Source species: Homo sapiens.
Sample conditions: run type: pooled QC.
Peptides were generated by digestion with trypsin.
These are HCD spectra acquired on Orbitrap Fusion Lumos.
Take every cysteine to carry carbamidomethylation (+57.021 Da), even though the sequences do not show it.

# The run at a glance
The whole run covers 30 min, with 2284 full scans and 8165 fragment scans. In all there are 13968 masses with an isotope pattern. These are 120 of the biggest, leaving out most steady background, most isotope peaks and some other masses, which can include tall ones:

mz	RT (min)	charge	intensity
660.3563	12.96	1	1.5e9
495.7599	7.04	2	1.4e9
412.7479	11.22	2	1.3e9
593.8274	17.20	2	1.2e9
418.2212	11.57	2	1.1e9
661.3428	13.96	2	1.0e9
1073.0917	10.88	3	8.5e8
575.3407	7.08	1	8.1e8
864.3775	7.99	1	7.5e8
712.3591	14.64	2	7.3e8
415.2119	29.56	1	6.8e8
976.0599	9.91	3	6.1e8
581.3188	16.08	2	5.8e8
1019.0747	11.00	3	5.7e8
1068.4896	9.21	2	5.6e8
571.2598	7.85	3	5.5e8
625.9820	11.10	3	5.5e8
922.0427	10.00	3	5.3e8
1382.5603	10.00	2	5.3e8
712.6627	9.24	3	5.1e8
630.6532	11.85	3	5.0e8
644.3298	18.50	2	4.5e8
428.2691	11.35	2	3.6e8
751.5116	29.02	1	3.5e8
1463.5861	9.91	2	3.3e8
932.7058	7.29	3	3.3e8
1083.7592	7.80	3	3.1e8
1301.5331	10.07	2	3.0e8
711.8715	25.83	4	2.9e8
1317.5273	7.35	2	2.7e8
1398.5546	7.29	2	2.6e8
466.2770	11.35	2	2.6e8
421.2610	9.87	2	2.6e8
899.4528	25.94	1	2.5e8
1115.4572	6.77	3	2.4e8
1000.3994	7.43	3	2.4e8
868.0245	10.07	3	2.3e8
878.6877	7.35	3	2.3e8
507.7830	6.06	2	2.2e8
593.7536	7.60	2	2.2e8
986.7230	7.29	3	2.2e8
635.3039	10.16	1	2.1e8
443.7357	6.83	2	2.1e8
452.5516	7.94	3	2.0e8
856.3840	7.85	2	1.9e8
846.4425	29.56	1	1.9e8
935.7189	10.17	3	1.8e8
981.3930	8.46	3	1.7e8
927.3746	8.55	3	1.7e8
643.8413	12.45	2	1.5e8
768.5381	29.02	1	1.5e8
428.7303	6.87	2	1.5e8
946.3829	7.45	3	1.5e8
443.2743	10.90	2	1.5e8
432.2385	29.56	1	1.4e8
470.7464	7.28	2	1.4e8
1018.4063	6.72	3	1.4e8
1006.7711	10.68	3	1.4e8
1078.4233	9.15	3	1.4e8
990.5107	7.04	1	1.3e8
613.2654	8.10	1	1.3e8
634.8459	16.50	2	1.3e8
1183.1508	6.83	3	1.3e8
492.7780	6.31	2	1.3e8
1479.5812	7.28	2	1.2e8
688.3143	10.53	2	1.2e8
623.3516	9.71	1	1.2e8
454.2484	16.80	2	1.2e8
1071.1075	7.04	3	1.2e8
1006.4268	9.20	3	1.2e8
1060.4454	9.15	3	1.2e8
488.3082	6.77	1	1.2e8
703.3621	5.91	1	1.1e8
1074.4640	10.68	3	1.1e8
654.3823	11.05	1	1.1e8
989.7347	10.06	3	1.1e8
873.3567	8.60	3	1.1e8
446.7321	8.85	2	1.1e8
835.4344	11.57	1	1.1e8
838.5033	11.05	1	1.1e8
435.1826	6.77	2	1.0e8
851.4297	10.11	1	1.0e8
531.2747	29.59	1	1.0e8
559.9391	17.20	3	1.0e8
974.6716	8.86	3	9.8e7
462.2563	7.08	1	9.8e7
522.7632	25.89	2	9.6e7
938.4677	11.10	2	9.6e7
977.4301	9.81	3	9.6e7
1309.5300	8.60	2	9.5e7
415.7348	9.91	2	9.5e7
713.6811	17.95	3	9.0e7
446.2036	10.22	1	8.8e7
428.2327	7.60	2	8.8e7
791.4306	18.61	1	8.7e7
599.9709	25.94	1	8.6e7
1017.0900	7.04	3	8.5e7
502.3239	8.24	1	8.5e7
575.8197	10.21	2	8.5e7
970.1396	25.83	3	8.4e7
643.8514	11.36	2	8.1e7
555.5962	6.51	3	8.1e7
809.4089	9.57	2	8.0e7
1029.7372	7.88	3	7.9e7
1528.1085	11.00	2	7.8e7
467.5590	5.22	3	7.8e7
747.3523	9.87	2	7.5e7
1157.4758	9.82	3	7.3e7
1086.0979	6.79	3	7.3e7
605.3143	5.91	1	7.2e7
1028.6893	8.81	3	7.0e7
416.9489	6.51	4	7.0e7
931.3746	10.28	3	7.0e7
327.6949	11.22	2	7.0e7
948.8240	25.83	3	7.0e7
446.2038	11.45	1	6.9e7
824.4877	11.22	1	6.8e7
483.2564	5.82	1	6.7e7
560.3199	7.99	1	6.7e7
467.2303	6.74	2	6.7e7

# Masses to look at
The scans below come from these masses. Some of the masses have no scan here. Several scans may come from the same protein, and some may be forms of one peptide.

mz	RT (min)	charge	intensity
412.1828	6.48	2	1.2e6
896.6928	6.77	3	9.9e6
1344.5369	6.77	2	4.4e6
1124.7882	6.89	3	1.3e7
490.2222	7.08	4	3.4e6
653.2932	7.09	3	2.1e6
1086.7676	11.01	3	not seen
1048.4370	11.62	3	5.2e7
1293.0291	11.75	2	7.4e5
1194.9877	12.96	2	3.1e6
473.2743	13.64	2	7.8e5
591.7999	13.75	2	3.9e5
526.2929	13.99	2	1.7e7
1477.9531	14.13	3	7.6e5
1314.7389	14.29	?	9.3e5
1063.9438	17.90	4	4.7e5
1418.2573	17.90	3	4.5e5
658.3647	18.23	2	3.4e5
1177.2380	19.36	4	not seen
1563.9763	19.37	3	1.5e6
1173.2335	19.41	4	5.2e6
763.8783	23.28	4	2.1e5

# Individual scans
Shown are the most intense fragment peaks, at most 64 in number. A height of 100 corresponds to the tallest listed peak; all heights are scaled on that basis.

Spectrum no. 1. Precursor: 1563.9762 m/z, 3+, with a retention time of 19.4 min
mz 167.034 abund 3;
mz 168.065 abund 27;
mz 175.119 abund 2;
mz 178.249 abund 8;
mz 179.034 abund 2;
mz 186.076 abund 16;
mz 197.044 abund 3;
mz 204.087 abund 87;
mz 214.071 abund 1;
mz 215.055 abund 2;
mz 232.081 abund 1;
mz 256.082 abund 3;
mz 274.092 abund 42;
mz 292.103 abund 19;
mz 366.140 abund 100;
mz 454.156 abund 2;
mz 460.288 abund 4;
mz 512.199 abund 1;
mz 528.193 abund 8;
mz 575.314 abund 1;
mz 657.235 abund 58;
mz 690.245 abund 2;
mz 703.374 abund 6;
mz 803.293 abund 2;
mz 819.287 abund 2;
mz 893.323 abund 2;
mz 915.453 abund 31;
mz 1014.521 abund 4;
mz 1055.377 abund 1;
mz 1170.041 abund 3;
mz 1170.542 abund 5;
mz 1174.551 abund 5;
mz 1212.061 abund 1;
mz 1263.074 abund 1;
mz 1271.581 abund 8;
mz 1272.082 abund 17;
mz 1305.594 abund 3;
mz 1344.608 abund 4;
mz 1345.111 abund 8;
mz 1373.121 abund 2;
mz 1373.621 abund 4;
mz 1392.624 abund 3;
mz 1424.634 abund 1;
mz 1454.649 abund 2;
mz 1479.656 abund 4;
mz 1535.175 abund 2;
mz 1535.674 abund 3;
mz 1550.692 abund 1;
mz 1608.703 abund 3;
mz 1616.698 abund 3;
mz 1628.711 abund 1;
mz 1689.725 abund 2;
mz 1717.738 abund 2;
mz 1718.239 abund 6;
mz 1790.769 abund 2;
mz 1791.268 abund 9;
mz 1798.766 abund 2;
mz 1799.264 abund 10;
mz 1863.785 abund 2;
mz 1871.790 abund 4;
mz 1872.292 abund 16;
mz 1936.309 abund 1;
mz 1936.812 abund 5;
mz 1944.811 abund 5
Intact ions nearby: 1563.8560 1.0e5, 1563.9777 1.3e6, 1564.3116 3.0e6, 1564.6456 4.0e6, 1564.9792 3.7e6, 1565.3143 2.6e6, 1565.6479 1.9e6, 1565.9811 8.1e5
Assignments:
m/z 175.119: y1 +R
m/z 460.288: y4 +TAI
m/z 575.314: y5 +D
m/z 703.374: y6 +Q
m/z 915.453: y8 +PD
m/z 1014.521: y9 +V
m/z 1174.551: y10 +C
m/z 1305.594: y11 +M
m/z 1392.624: y12 +S
m/z 1479.656: y13 +S
m/z 1550.692: y14 +A
m/z 1424.634: b13
m/z 168.065: HexNAc-2H2O oxonium
m/z 186.076: HexNAc-H2O oxonium
m/z 204.087: HexNAc oxonium
m/z 274.092: NeuAc-H2O oxonium
m/z 292.103: NeuAc oxonium
m/z 366.140: HexHexNAc oxonium
m/z 512.199: HexHexNAcFuc oxonium
m/z 528.193: Hex2HexNAc oxonium
m/z 657.235: HexHexNAcNeuAc oxonium
m/z 1170.041: Y0++
m/z 1271.581: Y1++
m/z 1344.608: Y1+Fuc++
m/z 1373.121: Y2++
m/z 1535.175: Y4++
m/z 1170.542: Y0++ isotope
m/z 1272.082: Y1++ isotope
m/z 1345.111: Y1+Fuc++ isotope
m/z 1373.621: Y2++ isotope
m/z 1535.674: Y4++ isotope
Likeliest peptide: GLTFQQN[Glycan:HexNAc4Hex5Fuc1NeuAc2]ASSMCVPDQDTAIR - 0.90
From: Immunoglobulin heavy constant mu (IGHM, P01871) (or a close relative)

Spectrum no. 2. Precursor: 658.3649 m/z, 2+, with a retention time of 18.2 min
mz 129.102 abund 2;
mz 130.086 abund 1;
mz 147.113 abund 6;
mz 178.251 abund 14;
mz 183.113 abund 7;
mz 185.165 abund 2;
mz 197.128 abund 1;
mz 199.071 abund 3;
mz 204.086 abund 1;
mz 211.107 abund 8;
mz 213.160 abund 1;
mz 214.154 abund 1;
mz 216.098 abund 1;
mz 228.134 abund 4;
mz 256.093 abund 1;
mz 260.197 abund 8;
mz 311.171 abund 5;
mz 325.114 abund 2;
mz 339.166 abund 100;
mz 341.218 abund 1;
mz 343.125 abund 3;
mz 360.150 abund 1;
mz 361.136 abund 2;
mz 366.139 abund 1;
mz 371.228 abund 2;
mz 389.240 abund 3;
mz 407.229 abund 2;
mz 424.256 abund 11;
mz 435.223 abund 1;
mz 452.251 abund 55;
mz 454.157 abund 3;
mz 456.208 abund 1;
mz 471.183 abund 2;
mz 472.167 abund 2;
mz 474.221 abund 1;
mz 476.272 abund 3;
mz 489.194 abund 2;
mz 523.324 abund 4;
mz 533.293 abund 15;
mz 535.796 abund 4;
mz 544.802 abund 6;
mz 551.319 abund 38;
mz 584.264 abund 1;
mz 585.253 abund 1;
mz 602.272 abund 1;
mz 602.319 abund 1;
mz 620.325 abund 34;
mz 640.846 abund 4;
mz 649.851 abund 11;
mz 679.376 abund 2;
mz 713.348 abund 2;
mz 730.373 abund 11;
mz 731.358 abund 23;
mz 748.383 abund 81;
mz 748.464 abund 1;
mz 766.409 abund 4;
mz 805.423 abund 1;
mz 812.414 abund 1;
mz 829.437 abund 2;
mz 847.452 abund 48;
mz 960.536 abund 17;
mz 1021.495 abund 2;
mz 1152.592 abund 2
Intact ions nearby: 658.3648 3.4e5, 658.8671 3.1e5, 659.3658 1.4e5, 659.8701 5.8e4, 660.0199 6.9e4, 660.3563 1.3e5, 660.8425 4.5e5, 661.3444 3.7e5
Assignments:
m/z 147.113: y1 +K
m/z 260.197: y2 +L
m/z 389.240: y3 +E
m/z 476.272: y4 +S
m/z 533.293: y5 +G
m/z 620.325: y6 +S
m/z 748.383: y7 +Q
m/z 847.452: y8 +V
m/z 960.536: y9 +L
m/z 544.802: y10++ +Q
m/z 228.134: b2 +QV
m/z 129.102: y1-H2O
m/z 130.086: y1-NH3
m/z 371.228: y3-H2O
m/z 602.319: y6-H2O
m/z 730.373: y7-H2O
m/z 731.358: y7-NH3
m/z 829.437: y8-H2O
m/z 535.796: y10-H2O++
m/z 211.107: b2-NH3
m/z 339.166: b3-NH3
m/z 452.251: b4-NH3
m/z 551.319: b5-NH3
m/z 679.376: b6-NH3
m/z 766.409: b7-NH3
m/z 1152.592: b11-NH3
m/z 649.851: precursor-NH3++
m/z 185.165: internal-LV-CO
m/z 213.160: internal-LV
m/z 216.098: internal-QS
m/z 341.218: internal-VQL
m/z 360.150: internal-QSGS
m/z 361.136: internal-SGSE
Likeliest peptide: QVQLVQSGSELK - 0.99
From: Immunoglobulin heavy variable 7-4-1 (IGHV7-4-1, A0A0J9YVY3)

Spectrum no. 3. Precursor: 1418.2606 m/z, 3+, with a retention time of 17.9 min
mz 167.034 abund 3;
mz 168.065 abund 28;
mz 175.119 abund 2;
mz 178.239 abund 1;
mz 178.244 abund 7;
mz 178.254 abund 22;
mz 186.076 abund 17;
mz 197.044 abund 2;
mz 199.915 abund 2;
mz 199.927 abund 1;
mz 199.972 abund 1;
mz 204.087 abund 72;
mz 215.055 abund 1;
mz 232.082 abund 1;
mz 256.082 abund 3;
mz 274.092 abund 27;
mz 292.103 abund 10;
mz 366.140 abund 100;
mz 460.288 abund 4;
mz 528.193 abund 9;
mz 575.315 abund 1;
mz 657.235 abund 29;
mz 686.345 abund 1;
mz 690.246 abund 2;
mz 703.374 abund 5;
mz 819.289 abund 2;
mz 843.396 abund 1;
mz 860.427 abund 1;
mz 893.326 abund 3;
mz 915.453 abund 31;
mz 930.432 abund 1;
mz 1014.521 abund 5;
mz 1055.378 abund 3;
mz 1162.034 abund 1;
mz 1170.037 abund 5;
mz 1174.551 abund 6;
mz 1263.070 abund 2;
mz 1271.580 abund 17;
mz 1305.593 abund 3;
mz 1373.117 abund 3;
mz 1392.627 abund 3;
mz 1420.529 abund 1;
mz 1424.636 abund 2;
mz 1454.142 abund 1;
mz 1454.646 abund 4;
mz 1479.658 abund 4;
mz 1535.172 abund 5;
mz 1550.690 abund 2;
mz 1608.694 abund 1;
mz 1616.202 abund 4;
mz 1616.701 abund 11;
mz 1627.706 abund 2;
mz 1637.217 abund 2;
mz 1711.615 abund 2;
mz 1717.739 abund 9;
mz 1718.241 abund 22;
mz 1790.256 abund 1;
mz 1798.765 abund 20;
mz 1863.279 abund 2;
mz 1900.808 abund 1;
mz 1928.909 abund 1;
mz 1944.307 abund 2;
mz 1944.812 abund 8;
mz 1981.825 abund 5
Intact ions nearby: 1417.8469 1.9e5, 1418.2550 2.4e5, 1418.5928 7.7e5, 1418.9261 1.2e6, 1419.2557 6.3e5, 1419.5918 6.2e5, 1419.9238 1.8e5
Assignments:
m/z 175.119: y1 +R
m/z 460.288: y4 +TAI
m/z 575.315: y5 +D
m/z 703.374: y6 +Q
m/z 915.453: y8 +PD
m/z 1014.521: y9 +V
m/z 1174.551: y10 +C
m/z 1305.593: y11 +M
m/z 1392.627: y12 +S
m/z 1479.658: y13 +S
m/z 1550.690: y14 +A
m/z 860.427: b8
m/z 1424.636: b13
m/z 686.345: y6-NH3
m/z 843.396: b8-NH3
m/z 930.432: b9-NH3
m/z 168.065: HexNAc-2H2O oxonium
m/z 186.076: HexNAc-H2O oxonium
m/z 204.087: HexNAc oxonium
m/z 274.092: NeuAc-H2O oxonium
m/z 292.103: NeuAc oxonium
m/z 366.140: HexHexNAc oxonium
m/z 528.193: Hex2HexNAc oxonium
m/z 657.235: HexHexNAcNeuAc oxonium
m/z 1170.037: Y0++
m/z 1271.580: Y1++
m/z 1373.117: Y2++
m/z 1454.142: Y3++
m/z 1535.172: Y4++
m/z 1616.202: Y5++
m/z 1454.646: Y3++ isotope
m/z 1616.701: Y5++ isotope
Likeliest peptide: GLTFQQN[Glycan:HexNAc4Hex5NeuAc1]ASSMCVPDQDTAIR - 0.90
From: Immunoglobulin heavy constant mu (IGHM, P01871) (or a close relative)

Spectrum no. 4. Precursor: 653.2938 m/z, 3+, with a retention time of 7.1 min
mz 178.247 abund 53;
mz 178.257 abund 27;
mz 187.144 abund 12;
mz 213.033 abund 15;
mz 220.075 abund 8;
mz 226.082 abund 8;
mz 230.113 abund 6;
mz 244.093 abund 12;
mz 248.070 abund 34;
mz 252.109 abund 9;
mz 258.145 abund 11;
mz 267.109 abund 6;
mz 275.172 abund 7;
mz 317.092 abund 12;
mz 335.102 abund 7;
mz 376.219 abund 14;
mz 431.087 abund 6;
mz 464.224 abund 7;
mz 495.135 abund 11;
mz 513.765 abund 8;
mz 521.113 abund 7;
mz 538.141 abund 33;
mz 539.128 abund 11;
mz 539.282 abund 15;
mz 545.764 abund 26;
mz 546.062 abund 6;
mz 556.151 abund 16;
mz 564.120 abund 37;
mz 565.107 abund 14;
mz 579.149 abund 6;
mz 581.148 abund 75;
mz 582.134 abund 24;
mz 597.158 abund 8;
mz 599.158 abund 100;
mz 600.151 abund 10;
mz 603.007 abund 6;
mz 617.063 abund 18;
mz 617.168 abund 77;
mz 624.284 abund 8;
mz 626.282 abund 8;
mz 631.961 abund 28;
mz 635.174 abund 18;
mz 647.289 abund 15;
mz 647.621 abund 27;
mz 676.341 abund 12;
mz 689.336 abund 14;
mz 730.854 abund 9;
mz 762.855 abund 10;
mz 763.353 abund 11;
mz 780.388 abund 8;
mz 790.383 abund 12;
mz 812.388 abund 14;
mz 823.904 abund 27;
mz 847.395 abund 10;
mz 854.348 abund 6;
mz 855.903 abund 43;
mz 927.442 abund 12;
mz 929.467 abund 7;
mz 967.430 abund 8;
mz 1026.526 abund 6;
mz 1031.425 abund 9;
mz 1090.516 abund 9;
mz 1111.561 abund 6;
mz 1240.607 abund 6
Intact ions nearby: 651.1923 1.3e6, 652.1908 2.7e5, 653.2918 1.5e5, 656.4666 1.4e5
Assignments:
m/z 275.172: y2 +QK
m/z 376.219: y3 +T
m/z 539.282: y4 +Y
m/z 676.341: y5 +H
m/z 790.383: y6 +N
m/z 927.442: y7 +H
m/z 464.224: y7++
m/z 1111.561: y9 +AL
m/z 1240.607: y10 +E
m/z 689.336: y11++ +H
m/z 762.855: y12++ +M[Oxidation]
m/z 812.388: y13++ +V
m/z 855.903: y14++ +S
m/z 624.284: y15+++ +C
m/z 248.070: b2 +SC
m/z 335.102: b3 +S
m/z 1031.425: b9
m/z 258.145: y2-NH3
m/z 730.854: y12-CH4SO++
m/z 780.388: y13-CH4SO++
m/z 823.904: y14-CH4SO++
m/z 847.395: y14-NH3++
m/z 317.092: b3-H2O
m/z 854.348: b8-CH4SO
m/z 967.430: b9-CH4SO
m/z 220.075: a2
m/z 631.961: precursor-CH4SO+++
m/z 647.289: precursor-H2O+++
m/z 647.621: precursor-NH3+++
m/z 763.353: y12++ isotope
Likeliest peptide: SCSVM[Oxidation]HEALHNHYTQK - 0.99
From: Immunoglobulin gamma-1 heavy chain (P0DOX5) (or a close relative)

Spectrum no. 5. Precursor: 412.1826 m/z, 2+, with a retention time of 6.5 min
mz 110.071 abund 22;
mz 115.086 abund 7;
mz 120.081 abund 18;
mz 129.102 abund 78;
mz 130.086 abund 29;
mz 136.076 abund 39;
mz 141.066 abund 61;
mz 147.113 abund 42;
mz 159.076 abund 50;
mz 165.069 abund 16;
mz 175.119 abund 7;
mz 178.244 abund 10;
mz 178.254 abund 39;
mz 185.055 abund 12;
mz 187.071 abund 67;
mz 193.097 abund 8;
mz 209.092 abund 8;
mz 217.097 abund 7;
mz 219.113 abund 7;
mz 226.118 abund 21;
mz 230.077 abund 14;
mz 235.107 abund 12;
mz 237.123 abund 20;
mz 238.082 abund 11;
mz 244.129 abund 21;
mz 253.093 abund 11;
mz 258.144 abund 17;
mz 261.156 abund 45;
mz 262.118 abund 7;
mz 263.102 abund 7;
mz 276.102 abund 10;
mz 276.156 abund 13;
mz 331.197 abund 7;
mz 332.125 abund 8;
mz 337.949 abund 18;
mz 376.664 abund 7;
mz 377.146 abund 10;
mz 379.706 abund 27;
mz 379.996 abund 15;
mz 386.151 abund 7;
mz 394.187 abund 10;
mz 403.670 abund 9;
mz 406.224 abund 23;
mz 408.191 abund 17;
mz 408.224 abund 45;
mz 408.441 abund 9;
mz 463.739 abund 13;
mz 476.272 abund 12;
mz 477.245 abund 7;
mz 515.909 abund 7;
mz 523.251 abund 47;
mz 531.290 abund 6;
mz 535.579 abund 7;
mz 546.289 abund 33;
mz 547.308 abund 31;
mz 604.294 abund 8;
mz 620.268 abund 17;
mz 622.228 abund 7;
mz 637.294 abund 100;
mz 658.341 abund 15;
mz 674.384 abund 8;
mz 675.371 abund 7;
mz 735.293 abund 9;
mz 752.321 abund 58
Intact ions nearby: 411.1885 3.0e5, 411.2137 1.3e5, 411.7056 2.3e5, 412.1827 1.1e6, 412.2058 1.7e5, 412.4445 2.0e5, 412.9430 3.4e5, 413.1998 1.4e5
Assignments:
m/z 147.113: y1 +K
m/z 261.156: y2 +N
m/z 408.224: y3 +F
m/z 523.251: y4 +N[Deamidated]
m/z 637.294: y5 +N
m/z 752.321: y6 +D
m/z 376.664: y6++
m/z 187.071: b2 +AD
m/z 129.102: y1-H2O
m/z 130.086: y1-NH3
m/z 244.129: y2-NH3
m/z 620.268: y5-NH3
m/z 735.293: y6-NH3
m/z 159.076: a2
m/z 403.670: precursor-NH3++
m/z 230.077: internal-DN
m/z 235.107: internal-N[Deamidated]F-CO
m/z 262.118: internal-FN
m/z 263.102: internal-N[Deamidated]F
m/z 377.146: internal-NN[Deamidated]F
m/z 120.081: F immonium
Likeliest peptide: ADNN[Deamidated]FNK - 0.98
From: Immunoglobulin G-binding protein A (spa, P38507, Staphylococcus aureus), a common contaminant

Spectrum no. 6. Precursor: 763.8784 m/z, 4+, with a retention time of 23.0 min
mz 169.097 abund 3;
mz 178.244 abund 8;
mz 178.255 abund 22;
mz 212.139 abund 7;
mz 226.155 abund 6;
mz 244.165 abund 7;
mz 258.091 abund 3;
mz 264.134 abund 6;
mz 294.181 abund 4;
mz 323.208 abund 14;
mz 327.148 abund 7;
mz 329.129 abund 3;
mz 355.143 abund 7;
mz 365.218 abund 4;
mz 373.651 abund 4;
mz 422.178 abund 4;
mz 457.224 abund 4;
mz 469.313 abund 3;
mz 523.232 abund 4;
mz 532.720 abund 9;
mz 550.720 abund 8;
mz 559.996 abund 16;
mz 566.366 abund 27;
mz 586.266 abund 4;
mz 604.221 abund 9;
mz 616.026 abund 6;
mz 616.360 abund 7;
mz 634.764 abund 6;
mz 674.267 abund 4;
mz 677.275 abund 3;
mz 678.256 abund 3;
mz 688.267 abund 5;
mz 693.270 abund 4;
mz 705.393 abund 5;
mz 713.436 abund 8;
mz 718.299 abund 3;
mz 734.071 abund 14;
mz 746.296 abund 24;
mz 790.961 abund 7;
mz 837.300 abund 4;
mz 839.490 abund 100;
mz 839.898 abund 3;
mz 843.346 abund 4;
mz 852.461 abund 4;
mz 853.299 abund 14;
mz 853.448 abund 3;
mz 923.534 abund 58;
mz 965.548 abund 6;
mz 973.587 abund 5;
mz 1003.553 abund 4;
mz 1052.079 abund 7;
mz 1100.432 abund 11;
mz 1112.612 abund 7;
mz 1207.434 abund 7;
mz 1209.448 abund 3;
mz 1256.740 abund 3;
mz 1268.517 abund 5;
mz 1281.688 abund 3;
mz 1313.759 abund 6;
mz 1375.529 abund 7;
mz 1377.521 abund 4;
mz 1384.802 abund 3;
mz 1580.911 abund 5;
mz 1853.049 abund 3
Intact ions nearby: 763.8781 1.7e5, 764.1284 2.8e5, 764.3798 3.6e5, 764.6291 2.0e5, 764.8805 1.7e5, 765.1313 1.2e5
Assignments:
m/z 244.165: y2 +PK
m/z 469.313: y4 +PK
m/z 566.366: y5 +P
m/z 713.436: y6 +F
m/z 973.587: y8 +FL
m/z 1256.740: y11 +PSV
m/z 1313.759: y12 +G
m/z 1384.802: y13 +A
m/z 1580.911: y15 +PV
m/z 790.961: y15++
m/z 839.490: y16++ +P
m/z 559.996: y16+++
m/z 923.534: y18++ +PA
m/z 616.026: y18+++
m/z 1003.553: y19++ +C
m/z 1052.079: y20++ +P
m/z 677.275: b5
m/z 837.300: b6 +C
m/z 1207.434: b9 +P[Oxidation]PC
m/z 604.221: b9++
m/z 1375.529: b11 +PA
m/z 688.267: b11++
m/z 226.155: y2-H2O
m/z 169.097: internal-PA
m/z 258.091: internal-PC
m/z 294.181: internal-PPV
m/z 323.208: internal-PPK
m/z 329.129: internal-CPA
m/z 355.143: internal-PCP
m/z 365.218: internal-APPV
m/z 523.232: internal-PCPAP
m/z 616.360: y18+++ isotope
Likeliest peptide: KCCVECP[Oxidation]PCPAPPVAGPSVFLFPPKPK - 0.35
From: Immunoglobulin heavy constant gamma 2 (IGHG2, P01859), if the peptide is right

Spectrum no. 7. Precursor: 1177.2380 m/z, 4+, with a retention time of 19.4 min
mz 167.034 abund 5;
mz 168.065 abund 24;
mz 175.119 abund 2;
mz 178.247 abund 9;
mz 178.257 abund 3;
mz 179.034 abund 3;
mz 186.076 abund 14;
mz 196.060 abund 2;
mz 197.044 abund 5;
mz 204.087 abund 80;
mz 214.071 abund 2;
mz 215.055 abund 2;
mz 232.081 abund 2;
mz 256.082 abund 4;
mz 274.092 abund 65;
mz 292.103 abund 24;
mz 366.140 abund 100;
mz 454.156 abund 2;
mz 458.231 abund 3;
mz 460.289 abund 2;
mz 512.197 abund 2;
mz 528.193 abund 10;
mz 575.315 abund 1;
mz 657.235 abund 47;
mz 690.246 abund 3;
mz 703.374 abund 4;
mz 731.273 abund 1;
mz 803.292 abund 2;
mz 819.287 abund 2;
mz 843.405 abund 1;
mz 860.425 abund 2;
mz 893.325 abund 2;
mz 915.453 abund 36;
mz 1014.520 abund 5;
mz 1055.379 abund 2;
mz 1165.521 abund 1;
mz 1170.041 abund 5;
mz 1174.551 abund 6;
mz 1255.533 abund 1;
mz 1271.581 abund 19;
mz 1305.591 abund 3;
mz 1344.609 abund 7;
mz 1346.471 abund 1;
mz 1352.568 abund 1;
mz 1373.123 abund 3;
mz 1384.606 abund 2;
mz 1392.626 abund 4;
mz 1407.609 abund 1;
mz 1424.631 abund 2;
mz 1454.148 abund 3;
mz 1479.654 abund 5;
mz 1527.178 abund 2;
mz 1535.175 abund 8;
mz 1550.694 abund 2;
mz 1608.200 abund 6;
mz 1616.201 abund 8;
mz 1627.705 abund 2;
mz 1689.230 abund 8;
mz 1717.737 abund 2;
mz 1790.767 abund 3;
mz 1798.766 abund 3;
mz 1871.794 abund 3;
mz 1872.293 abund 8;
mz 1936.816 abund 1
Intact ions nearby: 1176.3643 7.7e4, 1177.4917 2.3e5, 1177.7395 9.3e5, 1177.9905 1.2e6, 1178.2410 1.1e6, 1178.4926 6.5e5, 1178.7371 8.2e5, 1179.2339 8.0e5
Assignments:
m/z 175.119: y1 +R
m/z 460.289: y4 +TAI
m/z 575.315: y5 +D
m/z 703.374: y6 +Q
m/z 915.453: y8 +PD
m/z 458.231: y8++
m/z 1014.520: y9 +V
m/z 1174.551: y10 +C
m/z 1305.591: y11 +M
m/z 1392.626: y12 +S
m/z 1479.654: y13 +S
m/z 1550.694: y14 +A
m/z 860.425: b8
m/z 1165.521: b11 +SSM
m/z 1424.631: b13 +CV
m/z 843.405: b8-NH3
m/z 1407.609: b13-NH3
m/z 168.065: HexNAc-2H2O oxonium
m/z 186.076: HexNAc-H2O oxonium
m/z 204.087: HexNAc oxonium
m/z 274.092: NeuAc-H2O oxonium
m/z 292.103: NeuAc oxonium
m/z 366.140: HexHexNAc oxonium
m/z 528.193: Hex2HexNAc oxonium
m/z 657.235: HexHexNAcNeuAc oxonium
m/z 1170.041: Y0++
m/z 1271.581: Y1++
m/z 1373.123: Y2++
m/z 1454.148: Y3++
m/z 1535.175: Y4++
m/z 1616.201: Y5++
Likeliest peptide: GLTFQQNASSMCVPDQDTAIR with an N-glycan of about 2367 Da, composition not settled - 0.90
From: Immunoglobulin heavy constant mu (IGHM, P01871) (or a close relative)

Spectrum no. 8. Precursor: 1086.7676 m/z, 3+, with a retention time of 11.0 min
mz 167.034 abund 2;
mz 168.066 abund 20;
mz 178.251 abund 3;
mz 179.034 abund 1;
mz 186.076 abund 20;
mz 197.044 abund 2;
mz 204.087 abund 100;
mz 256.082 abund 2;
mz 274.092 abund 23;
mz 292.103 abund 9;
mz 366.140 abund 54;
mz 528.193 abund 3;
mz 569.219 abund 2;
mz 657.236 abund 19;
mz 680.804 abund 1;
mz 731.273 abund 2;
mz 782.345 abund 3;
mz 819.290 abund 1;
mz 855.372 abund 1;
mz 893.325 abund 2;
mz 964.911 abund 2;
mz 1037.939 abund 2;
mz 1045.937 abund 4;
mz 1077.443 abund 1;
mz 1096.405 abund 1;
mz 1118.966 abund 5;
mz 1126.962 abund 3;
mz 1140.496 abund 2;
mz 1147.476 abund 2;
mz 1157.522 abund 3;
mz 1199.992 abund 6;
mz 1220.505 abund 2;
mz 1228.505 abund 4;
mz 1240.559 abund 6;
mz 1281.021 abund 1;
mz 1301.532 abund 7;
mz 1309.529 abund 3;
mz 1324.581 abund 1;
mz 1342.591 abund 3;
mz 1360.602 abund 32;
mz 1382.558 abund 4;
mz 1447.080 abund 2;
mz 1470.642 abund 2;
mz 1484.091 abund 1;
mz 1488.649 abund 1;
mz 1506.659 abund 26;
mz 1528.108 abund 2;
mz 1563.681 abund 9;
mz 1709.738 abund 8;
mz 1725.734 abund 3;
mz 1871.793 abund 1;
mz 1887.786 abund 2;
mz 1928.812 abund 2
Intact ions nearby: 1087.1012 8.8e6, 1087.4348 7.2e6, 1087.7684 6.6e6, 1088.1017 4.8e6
Assignments: -
Likeliest peptide: no reliable match

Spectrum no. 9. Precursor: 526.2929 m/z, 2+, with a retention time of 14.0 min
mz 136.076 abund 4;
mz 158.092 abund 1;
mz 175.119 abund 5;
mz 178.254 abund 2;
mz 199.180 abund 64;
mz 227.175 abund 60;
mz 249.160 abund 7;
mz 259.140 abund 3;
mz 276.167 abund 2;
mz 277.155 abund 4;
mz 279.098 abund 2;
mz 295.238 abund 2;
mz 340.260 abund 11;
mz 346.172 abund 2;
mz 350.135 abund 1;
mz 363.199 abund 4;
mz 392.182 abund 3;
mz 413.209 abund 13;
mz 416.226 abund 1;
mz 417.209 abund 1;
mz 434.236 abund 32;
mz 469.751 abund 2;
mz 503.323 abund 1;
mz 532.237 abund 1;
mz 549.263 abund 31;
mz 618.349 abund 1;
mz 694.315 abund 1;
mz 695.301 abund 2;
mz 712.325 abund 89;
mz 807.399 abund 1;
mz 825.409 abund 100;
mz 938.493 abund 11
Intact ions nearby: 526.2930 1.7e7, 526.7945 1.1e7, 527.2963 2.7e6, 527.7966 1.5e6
Assignments: -
Likeliest peptide: no reliable match

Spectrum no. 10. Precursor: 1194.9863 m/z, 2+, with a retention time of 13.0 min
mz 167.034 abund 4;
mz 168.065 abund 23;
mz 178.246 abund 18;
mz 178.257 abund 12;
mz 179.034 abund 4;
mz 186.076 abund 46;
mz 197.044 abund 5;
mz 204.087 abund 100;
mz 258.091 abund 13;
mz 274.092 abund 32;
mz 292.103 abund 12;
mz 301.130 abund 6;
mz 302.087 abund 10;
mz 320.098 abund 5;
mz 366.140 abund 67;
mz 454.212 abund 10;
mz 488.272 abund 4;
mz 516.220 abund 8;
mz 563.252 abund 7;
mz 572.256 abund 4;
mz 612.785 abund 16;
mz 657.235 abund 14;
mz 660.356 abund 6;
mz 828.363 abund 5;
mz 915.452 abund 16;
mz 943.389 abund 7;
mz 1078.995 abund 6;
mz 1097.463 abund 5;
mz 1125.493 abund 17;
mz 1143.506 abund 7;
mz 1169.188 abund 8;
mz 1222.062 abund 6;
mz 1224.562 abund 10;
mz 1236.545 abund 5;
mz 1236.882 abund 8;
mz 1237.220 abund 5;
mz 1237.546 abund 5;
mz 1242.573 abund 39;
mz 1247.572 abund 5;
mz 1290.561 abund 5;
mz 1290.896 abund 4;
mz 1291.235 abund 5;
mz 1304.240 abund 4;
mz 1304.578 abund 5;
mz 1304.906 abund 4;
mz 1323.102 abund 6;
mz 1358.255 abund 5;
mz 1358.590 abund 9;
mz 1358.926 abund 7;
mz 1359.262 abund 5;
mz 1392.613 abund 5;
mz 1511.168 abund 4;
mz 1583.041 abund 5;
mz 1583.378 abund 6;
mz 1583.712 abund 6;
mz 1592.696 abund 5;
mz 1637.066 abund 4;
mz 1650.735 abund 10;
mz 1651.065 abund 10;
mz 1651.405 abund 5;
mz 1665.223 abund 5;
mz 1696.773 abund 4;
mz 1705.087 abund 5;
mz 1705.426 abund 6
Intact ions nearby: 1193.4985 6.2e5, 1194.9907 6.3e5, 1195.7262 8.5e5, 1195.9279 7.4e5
Assignments: -
Likeliest peptide: unassigned

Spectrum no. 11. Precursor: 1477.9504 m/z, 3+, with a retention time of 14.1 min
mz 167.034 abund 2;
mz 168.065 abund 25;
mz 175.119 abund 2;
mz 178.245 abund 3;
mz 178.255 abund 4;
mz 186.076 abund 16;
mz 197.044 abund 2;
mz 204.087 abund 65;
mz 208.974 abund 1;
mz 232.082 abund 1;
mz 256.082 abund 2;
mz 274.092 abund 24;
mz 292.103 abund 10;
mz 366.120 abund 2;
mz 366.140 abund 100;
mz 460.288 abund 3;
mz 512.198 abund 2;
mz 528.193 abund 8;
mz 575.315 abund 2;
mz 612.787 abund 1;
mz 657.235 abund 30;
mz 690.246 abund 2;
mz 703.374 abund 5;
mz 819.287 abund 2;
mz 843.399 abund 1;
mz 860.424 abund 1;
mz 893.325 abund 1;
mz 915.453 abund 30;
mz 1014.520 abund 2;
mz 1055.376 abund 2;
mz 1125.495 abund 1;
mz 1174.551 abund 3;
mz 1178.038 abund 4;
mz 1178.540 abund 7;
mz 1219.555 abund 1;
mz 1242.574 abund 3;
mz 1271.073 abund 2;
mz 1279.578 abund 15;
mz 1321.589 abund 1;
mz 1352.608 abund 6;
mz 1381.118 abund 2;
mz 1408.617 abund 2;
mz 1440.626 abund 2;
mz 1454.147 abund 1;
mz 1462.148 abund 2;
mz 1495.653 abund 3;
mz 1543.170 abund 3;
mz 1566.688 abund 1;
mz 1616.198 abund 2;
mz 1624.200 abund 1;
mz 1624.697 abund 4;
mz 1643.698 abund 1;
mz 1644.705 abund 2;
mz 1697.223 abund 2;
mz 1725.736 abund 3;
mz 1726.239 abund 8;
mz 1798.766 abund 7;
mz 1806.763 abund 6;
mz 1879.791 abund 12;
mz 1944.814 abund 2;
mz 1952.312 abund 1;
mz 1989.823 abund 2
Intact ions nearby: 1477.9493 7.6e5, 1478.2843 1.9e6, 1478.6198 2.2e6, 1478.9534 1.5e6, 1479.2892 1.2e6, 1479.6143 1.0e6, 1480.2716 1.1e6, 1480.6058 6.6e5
Assignments:
m/z 175.119: y1 +R
m/z 460.288: y4 +TAI
m/z 575.315: y5 +D
m/z 703.374: y6 +Q
m/z 915.453: y8 +PD
m/z 1014.520: y9 +V
m/z 1174.551: y10 +C
m/z 1321.589: y11 +M[Oxidation]
m/z 1408.617: y12 +S
m/z 1495.653: y13 +S
m/z 1566.688: y14 +A
m/z 860.424: b8
m/z 1440.626: b13
m/z 843.399: b8-NH3
m/z 168.065: HexNAc-2H2O oxonium
m/z 186.076: HexNAc-H2O oxonium
m/z 204.087: HexNAc oxonium
m/z 366.140: HexHexNAc oxonium
m/z 512.198: HexHexNAcFuc oxonium
m/z 528.193: Hex2HexNAc oxonium
m/z 1178.038: Y0++
m/z 1279.578: Y1++
m/z 1352.608: Y1+Fuc++
m/z 1381.118: Y2++
m/z 1454.147: Y2+Fuc++
m/z 1462.148: Y3++
m/z 1543.170: Y4++
m/z 1624.200: Y5++
m/z 1178.540: Y0++ isotope
m/z 1624.697: Y5++ isotope
Likeliest peptide: GLTFQQNASSM[Oxidation]CVPDQDTAIR plus an N-glycan near 2077 Da; its composition is open - 0.90
From: Immunoglobulin heavy constant mu (IGHM, P01871) (or a close relative)

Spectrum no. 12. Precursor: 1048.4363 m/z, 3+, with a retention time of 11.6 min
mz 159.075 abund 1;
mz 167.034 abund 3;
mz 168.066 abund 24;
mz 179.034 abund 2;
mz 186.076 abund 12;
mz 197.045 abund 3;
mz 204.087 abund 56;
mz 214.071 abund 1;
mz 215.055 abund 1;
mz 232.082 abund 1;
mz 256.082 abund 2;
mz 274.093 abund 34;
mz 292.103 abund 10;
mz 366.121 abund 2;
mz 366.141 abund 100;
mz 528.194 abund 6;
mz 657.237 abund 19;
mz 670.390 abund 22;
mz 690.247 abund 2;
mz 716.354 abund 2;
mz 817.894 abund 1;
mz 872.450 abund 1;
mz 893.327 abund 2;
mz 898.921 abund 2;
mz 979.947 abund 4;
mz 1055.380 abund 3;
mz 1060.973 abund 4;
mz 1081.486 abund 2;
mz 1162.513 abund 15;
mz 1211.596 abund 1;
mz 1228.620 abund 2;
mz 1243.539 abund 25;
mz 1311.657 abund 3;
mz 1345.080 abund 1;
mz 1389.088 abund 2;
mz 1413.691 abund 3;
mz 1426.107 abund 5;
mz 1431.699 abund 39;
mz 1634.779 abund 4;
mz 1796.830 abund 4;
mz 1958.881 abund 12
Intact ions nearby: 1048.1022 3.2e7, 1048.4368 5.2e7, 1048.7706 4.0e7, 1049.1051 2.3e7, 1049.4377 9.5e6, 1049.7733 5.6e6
Assignments:
m/z 670.390: y6
m/z 872.450: y8 +SD
m/z 168.066: HexNAc-2H2O oxonium
m/z 186.076: HexNAc-H2O oxonium
m/z 204.087: HexNAc oxonium
m/z 274.093: NeuAc-H2O oxonium
m/z 292.103: NeuAc oxonium
m/z 366.141: HexHexNAc oxonium
m/z 528.194: Hex2HexNAc oxonium
m/z 657.237: HexHexNAcNeuAc oxonium
m/z 716.354: Y1++
m/z 817.894: Y2++
m/z 898.921: Y3++
m/z 979.947: Y4++
m/z 1060.973: Y5++
m/z 1228.620: Y0
m/z 1431.699: Y1
m/z 1634.779: Y2
m/z 1796.830: Y3
m/z 1958.881: Y4
Likeliest peptide: EN[Glycan:HexNAc4Hex5NeuAc1]ISDPTSPLR at M+1 - 0.90
From: Immunoglobulin J chain (JCHAIN, P01591)

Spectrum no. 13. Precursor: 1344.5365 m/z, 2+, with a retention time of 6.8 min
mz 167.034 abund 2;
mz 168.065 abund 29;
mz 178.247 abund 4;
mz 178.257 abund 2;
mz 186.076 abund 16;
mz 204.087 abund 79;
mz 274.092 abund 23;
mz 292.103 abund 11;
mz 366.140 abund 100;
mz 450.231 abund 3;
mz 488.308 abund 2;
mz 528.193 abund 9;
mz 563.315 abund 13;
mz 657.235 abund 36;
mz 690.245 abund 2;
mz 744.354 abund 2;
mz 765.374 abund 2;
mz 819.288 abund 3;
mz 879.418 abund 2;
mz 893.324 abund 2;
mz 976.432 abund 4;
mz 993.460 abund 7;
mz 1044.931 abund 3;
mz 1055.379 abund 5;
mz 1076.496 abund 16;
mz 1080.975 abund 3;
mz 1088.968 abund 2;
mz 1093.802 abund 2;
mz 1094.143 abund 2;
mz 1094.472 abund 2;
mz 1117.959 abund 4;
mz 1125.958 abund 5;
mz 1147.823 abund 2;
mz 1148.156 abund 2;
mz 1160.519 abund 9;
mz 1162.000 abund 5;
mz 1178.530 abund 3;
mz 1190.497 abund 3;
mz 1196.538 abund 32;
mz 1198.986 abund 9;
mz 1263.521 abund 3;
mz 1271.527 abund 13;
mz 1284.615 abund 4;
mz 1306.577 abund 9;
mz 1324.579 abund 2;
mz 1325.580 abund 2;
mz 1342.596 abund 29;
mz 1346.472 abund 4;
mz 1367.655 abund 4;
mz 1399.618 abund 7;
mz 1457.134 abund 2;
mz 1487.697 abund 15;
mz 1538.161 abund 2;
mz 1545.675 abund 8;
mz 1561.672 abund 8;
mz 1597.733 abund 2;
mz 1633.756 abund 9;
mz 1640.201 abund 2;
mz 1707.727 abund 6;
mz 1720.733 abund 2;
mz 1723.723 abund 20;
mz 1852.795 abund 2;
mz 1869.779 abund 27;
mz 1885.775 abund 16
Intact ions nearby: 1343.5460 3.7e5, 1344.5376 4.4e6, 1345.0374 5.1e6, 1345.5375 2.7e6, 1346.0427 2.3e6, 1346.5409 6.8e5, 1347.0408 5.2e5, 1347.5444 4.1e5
Assignments:
m/z 450.231: y4
m/z 563.315: y5 +I
m/z 765.374: y7 +SD
m/z 879.418: y8 +N
m/z 168.065: HexNAc-2H2O oxonium
m/z 186.076: HexNAc-H2O oxonium
m/z 204.087: HexNAc oxonium
m/z 274.092: NeuAc-H2O oxonium
m/z 292.103: NeuAc oxonium
m/z 366.140: HexHexNAc oxonium
m/z 528.193: Hex2HexNAc oxonium
m/z 657.235: HexHexNAcNeuAc oxonium
m/z 993.460: Y0
m/z 1196.538: Y1
m/z 1342.596: Y1+Fuc
m/z 1399.618: Y2
m/z 1545.675: Y2+Fuc
m/z 1561.672: Y3
m/z 1723.723: Y4
m/z 1885.775: Y5
Likeliest peptide: N[Glycan:HexNAc3Hex4Fuc1NeuAc1]NSDISSTR - 0.90
From: Immunoglobulin heavy constant mu (IGHM, P01871)

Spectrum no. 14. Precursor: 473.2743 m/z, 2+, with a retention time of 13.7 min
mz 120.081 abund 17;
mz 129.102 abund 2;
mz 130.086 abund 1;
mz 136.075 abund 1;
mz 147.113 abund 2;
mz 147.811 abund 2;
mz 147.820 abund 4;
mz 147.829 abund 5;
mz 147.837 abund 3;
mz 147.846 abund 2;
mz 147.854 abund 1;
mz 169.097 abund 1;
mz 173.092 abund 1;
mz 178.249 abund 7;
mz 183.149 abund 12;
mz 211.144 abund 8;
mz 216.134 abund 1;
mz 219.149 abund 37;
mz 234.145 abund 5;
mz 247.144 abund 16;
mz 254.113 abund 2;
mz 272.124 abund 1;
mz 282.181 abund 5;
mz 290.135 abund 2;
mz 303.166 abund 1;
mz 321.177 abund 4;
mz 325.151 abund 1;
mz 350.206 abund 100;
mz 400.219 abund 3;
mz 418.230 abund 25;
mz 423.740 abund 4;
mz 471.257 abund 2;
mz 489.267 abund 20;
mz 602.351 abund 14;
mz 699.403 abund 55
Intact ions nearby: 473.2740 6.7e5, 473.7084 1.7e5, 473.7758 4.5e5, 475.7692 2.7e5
Assignments:
m/z 147.113: y1 +K
m/z 234.145: y2 +S
m/z 321.177: y3 +S
m/z 418.230: y4 +P
m/z 489.267: y5 +A
m/z 602.351: y6 +L
m/z 699.403: y7 +P
m/z 350.206: y7++
m/z 423.740: y8++ +F
m/z 247.144: b2 +VF
m/z 129.102: y1-H2O
m/z 130.086: y1-NH3
m/z 216.134: y2-H2O
m/z 303.166: y3-H2O
m/z 400.219: y4-H2O
m/z 471.257: y5-H2O
m/z 219.149: a2
m/z 169.097: internal-AP
m/z 183.149: internal-PL-CO
m/z 211.144: internal-PL
m/z 254.113: internal-PSS-H2O
m/z 272.124: internal-PSS
m/z 282.181: internal-PLA
m/z 120.081: F immonium
Likeliest peptide: VFPLAPSSK - 0.99
From: Immunoglobulin gamma-1 heavy chain (P0DOX5) (or a close relative)

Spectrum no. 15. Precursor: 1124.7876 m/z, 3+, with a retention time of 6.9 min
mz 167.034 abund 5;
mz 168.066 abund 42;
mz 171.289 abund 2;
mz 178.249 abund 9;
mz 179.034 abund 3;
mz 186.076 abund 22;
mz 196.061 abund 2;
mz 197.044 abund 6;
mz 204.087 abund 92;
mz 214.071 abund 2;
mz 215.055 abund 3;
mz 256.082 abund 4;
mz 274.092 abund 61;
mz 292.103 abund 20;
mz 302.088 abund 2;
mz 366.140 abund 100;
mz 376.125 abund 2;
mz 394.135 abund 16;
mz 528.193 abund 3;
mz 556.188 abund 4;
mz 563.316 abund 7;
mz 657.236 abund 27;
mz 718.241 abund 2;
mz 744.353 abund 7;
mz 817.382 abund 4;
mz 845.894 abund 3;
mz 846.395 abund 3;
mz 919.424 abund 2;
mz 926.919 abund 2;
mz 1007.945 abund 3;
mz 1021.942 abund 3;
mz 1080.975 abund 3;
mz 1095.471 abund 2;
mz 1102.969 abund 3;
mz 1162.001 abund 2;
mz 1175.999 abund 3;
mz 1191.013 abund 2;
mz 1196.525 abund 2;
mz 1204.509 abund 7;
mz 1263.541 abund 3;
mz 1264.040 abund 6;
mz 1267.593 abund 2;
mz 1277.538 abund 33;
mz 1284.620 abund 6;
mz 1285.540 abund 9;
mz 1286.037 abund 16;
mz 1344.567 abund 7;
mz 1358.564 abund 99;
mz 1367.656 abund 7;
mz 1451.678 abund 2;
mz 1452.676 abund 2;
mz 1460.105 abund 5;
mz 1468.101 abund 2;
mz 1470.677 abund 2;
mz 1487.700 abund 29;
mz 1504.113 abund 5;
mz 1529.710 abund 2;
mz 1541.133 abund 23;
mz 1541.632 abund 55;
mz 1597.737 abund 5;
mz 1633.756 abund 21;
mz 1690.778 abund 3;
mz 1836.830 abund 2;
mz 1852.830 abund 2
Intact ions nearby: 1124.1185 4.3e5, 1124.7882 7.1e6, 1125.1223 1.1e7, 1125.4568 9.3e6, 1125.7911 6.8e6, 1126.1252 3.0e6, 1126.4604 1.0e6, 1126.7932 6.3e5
Assignments: -
Likeliest peptide: not identified

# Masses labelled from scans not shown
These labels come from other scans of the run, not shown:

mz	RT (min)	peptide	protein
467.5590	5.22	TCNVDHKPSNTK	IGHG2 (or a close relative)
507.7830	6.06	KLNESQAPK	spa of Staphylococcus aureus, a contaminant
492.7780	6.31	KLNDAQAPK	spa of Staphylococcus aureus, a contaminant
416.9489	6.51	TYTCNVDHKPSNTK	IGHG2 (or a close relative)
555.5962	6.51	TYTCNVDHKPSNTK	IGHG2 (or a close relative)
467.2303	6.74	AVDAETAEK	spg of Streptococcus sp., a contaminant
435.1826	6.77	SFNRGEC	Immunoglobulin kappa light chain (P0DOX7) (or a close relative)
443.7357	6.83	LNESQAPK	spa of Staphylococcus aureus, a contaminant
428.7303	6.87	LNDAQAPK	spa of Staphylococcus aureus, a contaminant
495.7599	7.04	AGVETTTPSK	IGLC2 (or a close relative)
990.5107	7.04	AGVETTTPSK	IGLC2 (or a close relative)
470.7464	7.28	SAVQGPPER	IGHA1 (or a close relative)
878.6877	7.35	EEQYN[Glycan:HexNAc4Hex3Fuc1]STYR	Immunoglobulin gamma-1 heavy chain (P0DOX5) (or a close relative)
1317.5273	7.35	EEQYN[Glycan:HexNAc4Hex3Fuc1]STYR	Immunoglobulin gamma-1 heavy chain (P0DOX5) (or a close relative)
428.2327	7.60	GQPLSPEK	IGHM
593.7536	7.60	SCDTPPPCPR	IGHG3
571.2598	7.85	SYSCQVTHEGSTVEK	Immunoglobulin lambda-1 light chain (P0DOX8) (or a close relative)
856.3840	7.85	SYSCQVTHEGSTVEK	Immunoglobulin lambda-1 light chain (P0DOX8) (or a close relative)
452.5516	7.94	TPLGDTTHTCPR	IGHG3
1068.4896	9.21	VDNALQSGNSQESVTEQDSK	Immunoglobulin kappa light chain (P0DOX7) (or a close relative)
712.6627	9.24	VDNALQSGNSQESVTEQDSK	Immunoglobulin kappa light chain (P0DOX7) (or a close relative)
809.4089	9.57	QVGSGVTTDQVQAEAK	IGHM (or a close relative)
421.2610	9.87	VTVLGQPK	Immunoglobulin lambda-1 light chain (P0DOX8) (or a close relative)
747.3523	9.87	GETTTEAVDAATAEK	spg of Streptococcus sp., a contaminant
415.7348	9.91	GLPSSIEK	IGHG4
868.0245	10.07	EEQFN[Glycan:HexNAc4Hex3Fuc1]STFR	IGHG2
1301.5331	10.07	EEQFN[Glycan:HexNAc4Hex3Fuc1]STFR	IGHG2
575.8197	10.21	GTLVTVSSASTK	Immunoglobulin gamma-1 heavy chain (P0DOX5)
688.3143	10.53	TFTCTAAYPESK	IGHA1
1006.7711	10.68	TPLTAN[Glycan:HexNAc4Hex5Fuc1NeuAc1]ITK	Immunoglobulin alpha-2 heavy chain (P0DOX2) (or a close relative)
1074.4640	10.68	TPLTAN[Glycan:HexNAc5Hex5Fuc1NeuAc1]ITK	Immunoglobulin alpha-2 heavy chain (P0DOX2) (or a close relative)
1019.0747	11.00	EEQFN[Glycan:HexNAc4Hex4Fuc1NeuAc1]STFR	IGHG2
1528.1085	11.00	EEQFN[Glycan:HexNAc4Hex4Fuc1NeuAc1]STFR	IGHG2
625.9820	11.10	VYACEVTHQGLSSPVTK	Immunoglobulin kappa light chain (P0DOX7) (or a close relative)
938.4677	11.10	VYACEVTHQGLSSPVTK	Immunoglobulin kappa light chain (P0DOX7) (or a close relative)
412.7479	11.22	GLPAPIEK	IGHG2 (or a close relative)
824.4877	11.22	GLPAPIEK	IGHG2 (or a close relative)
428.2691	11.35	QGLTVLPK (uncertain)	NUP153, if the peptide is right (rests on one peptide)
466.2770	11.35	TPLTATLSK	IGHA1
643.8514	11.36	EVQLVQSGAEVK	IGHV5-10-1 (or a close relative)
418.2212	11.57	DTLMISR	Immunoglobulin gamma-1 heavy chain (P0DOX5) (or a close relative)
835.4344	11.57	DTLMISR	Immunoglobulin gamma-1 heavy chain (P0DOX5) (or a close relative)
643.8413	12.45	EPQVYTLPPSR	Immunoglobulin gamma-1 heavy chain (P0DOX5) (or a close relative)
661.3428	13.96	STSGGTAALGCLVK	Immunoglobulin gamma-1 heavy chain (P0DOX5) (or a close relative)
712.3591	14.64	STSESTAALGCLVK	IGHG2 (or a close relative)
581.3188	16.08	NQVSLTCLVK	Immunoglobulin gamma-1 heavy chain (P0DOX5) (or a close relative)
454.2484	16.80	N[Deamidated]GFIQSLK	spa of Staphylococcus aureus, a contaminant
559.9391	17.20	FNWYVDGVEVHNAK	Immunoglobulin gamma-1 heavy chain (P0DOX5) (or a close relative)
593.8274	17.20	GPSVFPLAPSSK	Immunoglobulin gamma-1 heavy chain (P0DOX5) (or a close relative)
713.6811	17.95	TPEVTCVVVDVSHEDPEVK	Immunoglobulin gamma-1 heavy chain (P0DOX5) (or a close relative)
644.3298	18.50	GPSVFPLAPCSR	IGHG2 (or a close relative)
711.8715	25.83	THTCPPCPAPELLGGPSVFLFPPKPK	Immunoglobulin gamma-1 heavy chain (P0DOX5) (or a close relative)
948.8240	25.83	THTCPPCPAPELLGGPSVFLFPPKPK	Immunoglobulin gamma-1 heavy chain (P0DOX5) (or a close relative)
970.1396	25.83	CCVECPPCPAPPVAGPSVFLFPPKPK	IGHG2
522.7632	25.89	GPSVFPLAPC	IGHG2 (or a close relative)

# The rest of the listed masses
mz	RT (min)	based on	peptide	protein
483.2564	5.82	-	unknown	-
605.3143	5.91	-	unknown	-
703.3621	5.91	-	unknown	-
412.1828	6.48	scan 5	ADNN[Deamidated]FNK	spa of Staphylococcus aureus, a contaminant
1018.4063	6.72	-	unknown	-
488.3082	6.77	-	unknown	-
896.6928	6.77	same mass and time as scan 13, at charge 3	N[Glycan:HexNAc3Hex4Fuc1NeuAc1]NSDISSTR	IGHM
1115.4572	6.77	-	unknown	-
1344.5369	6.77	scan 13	N[Glycan:HexNAc3Hex4Fuc1NeuAc1]NSDISSTR	IGHM
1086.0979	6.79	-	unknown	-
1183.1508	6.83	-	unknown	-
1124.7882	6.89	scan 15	unknown	-
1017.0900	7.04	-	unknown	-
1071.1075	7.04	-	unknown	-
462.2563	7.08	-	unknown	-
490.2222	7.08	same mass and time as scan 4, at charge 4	SCSVM[Oxidation]HEALHNHYTQK	Immunoglobulin gamma-1 heavy chain (P0DOX5) (or a close relative)
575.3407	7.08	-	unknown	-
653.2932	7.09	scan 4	SCSVM[Oxidation]HEALHNHYTQK	Immunoglobulin gamma-1 heavy chain (P0DOX5) (or a close relative)
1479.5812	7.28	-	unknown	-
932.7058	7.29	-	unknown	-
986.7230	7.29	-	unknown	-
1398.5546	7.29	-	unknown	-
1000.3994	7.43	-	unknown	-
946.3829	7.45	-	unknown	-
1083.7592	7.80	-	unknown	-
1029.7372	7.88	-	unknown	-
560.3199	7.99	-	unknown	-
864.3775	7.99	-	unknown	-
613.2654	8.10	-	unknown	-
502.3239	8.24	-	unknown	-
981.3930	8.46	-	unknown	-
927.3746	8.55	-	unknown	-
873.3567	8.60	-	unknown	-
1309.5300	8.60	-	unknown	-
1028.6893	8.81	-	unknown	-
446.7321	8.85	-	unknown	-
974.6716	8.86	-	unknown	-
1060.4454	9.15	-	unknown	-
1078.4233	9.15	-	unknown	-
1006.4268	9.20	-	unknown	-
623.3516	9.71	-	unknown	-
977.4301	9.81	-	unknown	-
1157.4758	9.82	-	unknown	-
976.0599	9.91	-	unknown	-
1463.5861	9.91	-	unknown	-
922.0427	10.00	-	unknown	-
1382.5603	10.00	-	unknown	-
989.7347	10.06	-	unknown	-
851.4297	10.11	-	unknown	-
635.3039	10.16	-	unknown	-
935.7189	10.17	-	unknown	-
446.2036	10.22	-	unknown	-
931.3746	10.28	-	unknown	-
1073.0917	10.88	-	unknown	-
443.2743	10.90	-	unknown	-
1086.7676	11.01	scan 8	unknown	-
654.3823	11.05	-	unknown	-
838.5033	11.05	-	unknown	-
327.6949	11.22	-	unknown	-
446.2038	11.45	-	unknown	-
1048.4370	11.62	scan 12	EN[Glycan:HexNAc4Hex5NeuAc1]ISDPTSPLR at M+1	JCHAIN
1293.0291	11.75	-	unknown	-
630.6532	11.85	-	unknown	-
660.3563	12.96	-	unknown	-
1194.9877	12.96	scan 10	unknown	-
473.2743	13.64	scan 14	VFPLAPSSK	Immunoglobulin gamma-1 heavy chain (P0DOX5) (or a close relative)
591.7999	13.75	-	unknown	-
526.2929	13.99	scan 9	unknown	-
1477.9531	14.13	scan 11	GLTFQQNASSM[Oxidation]CVPDQDTAIR with an N-glycan of about 2077 Da, composition not settled	IGHM (or a close relative)
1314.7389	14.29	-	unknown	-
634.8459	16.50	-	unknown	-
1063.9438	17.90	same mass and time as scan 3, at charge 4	GLTFQQN[Glycan:HexNAc4Hex5NeuAc1]ASSMCVPDQDTAIR	IGHM (or a close relative)
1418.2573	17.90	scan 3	GLTFQQN[Glycan:HexNAc4Hex5NeuAc1]ASSMCVPDQDTAIR	IGHM (or a close relative)
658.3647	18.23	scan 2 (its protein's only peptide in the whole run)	QVQLVQSGSELK	IGHV7-4-1 (rests on one peptide)
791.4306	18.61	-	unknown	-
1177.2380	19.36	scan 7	GLTFQQNASSMCVPDQDTAIR with an N-glycan of about 2367 Da, composition not settled	IGHM (or a close relative)
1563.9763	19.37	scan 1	GLTFQQN[Glycan:HexNAc4Hex5Fuc1NeuAc2]ASSMCVPDQDTAIR	IGHM (or a close relative)
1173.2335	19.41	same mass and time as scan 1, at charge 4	GLTFQQN[Glycan:HexNAc4Hex5Fuc1NeuAc2]ASSMCVPDQDTAIR	IGHM (or a close relative)
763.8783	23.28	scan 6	KCCVECP[Oxidation]PCPAPPVAGPSVFLFPPKPK (only a guess)	IGHG2, if the peptide is right
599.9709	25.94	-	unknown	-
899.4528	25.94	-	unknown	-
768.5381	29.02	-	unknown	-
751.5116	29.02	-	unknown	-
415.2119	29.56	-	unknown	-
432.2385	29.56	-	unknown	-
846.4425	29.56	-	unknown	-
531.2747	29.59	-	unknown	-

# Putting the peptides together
- Scans 1, 3, 7, 11 and 13: 2 peptides of Immunoglobulin heavy constant mu (IGHM, P01871). These scans cover residues 46-54 and 203-223 of its 474 residues. 1 of the peptides could also come from a close relative.
- Scans 4 and 14: 2 peptides of Immunoglobulin gamma-1 heavy chain (P0DOX5). These scans cover residues 127-135 and 426-441 of its 449 residues. Each could also come from a close relative.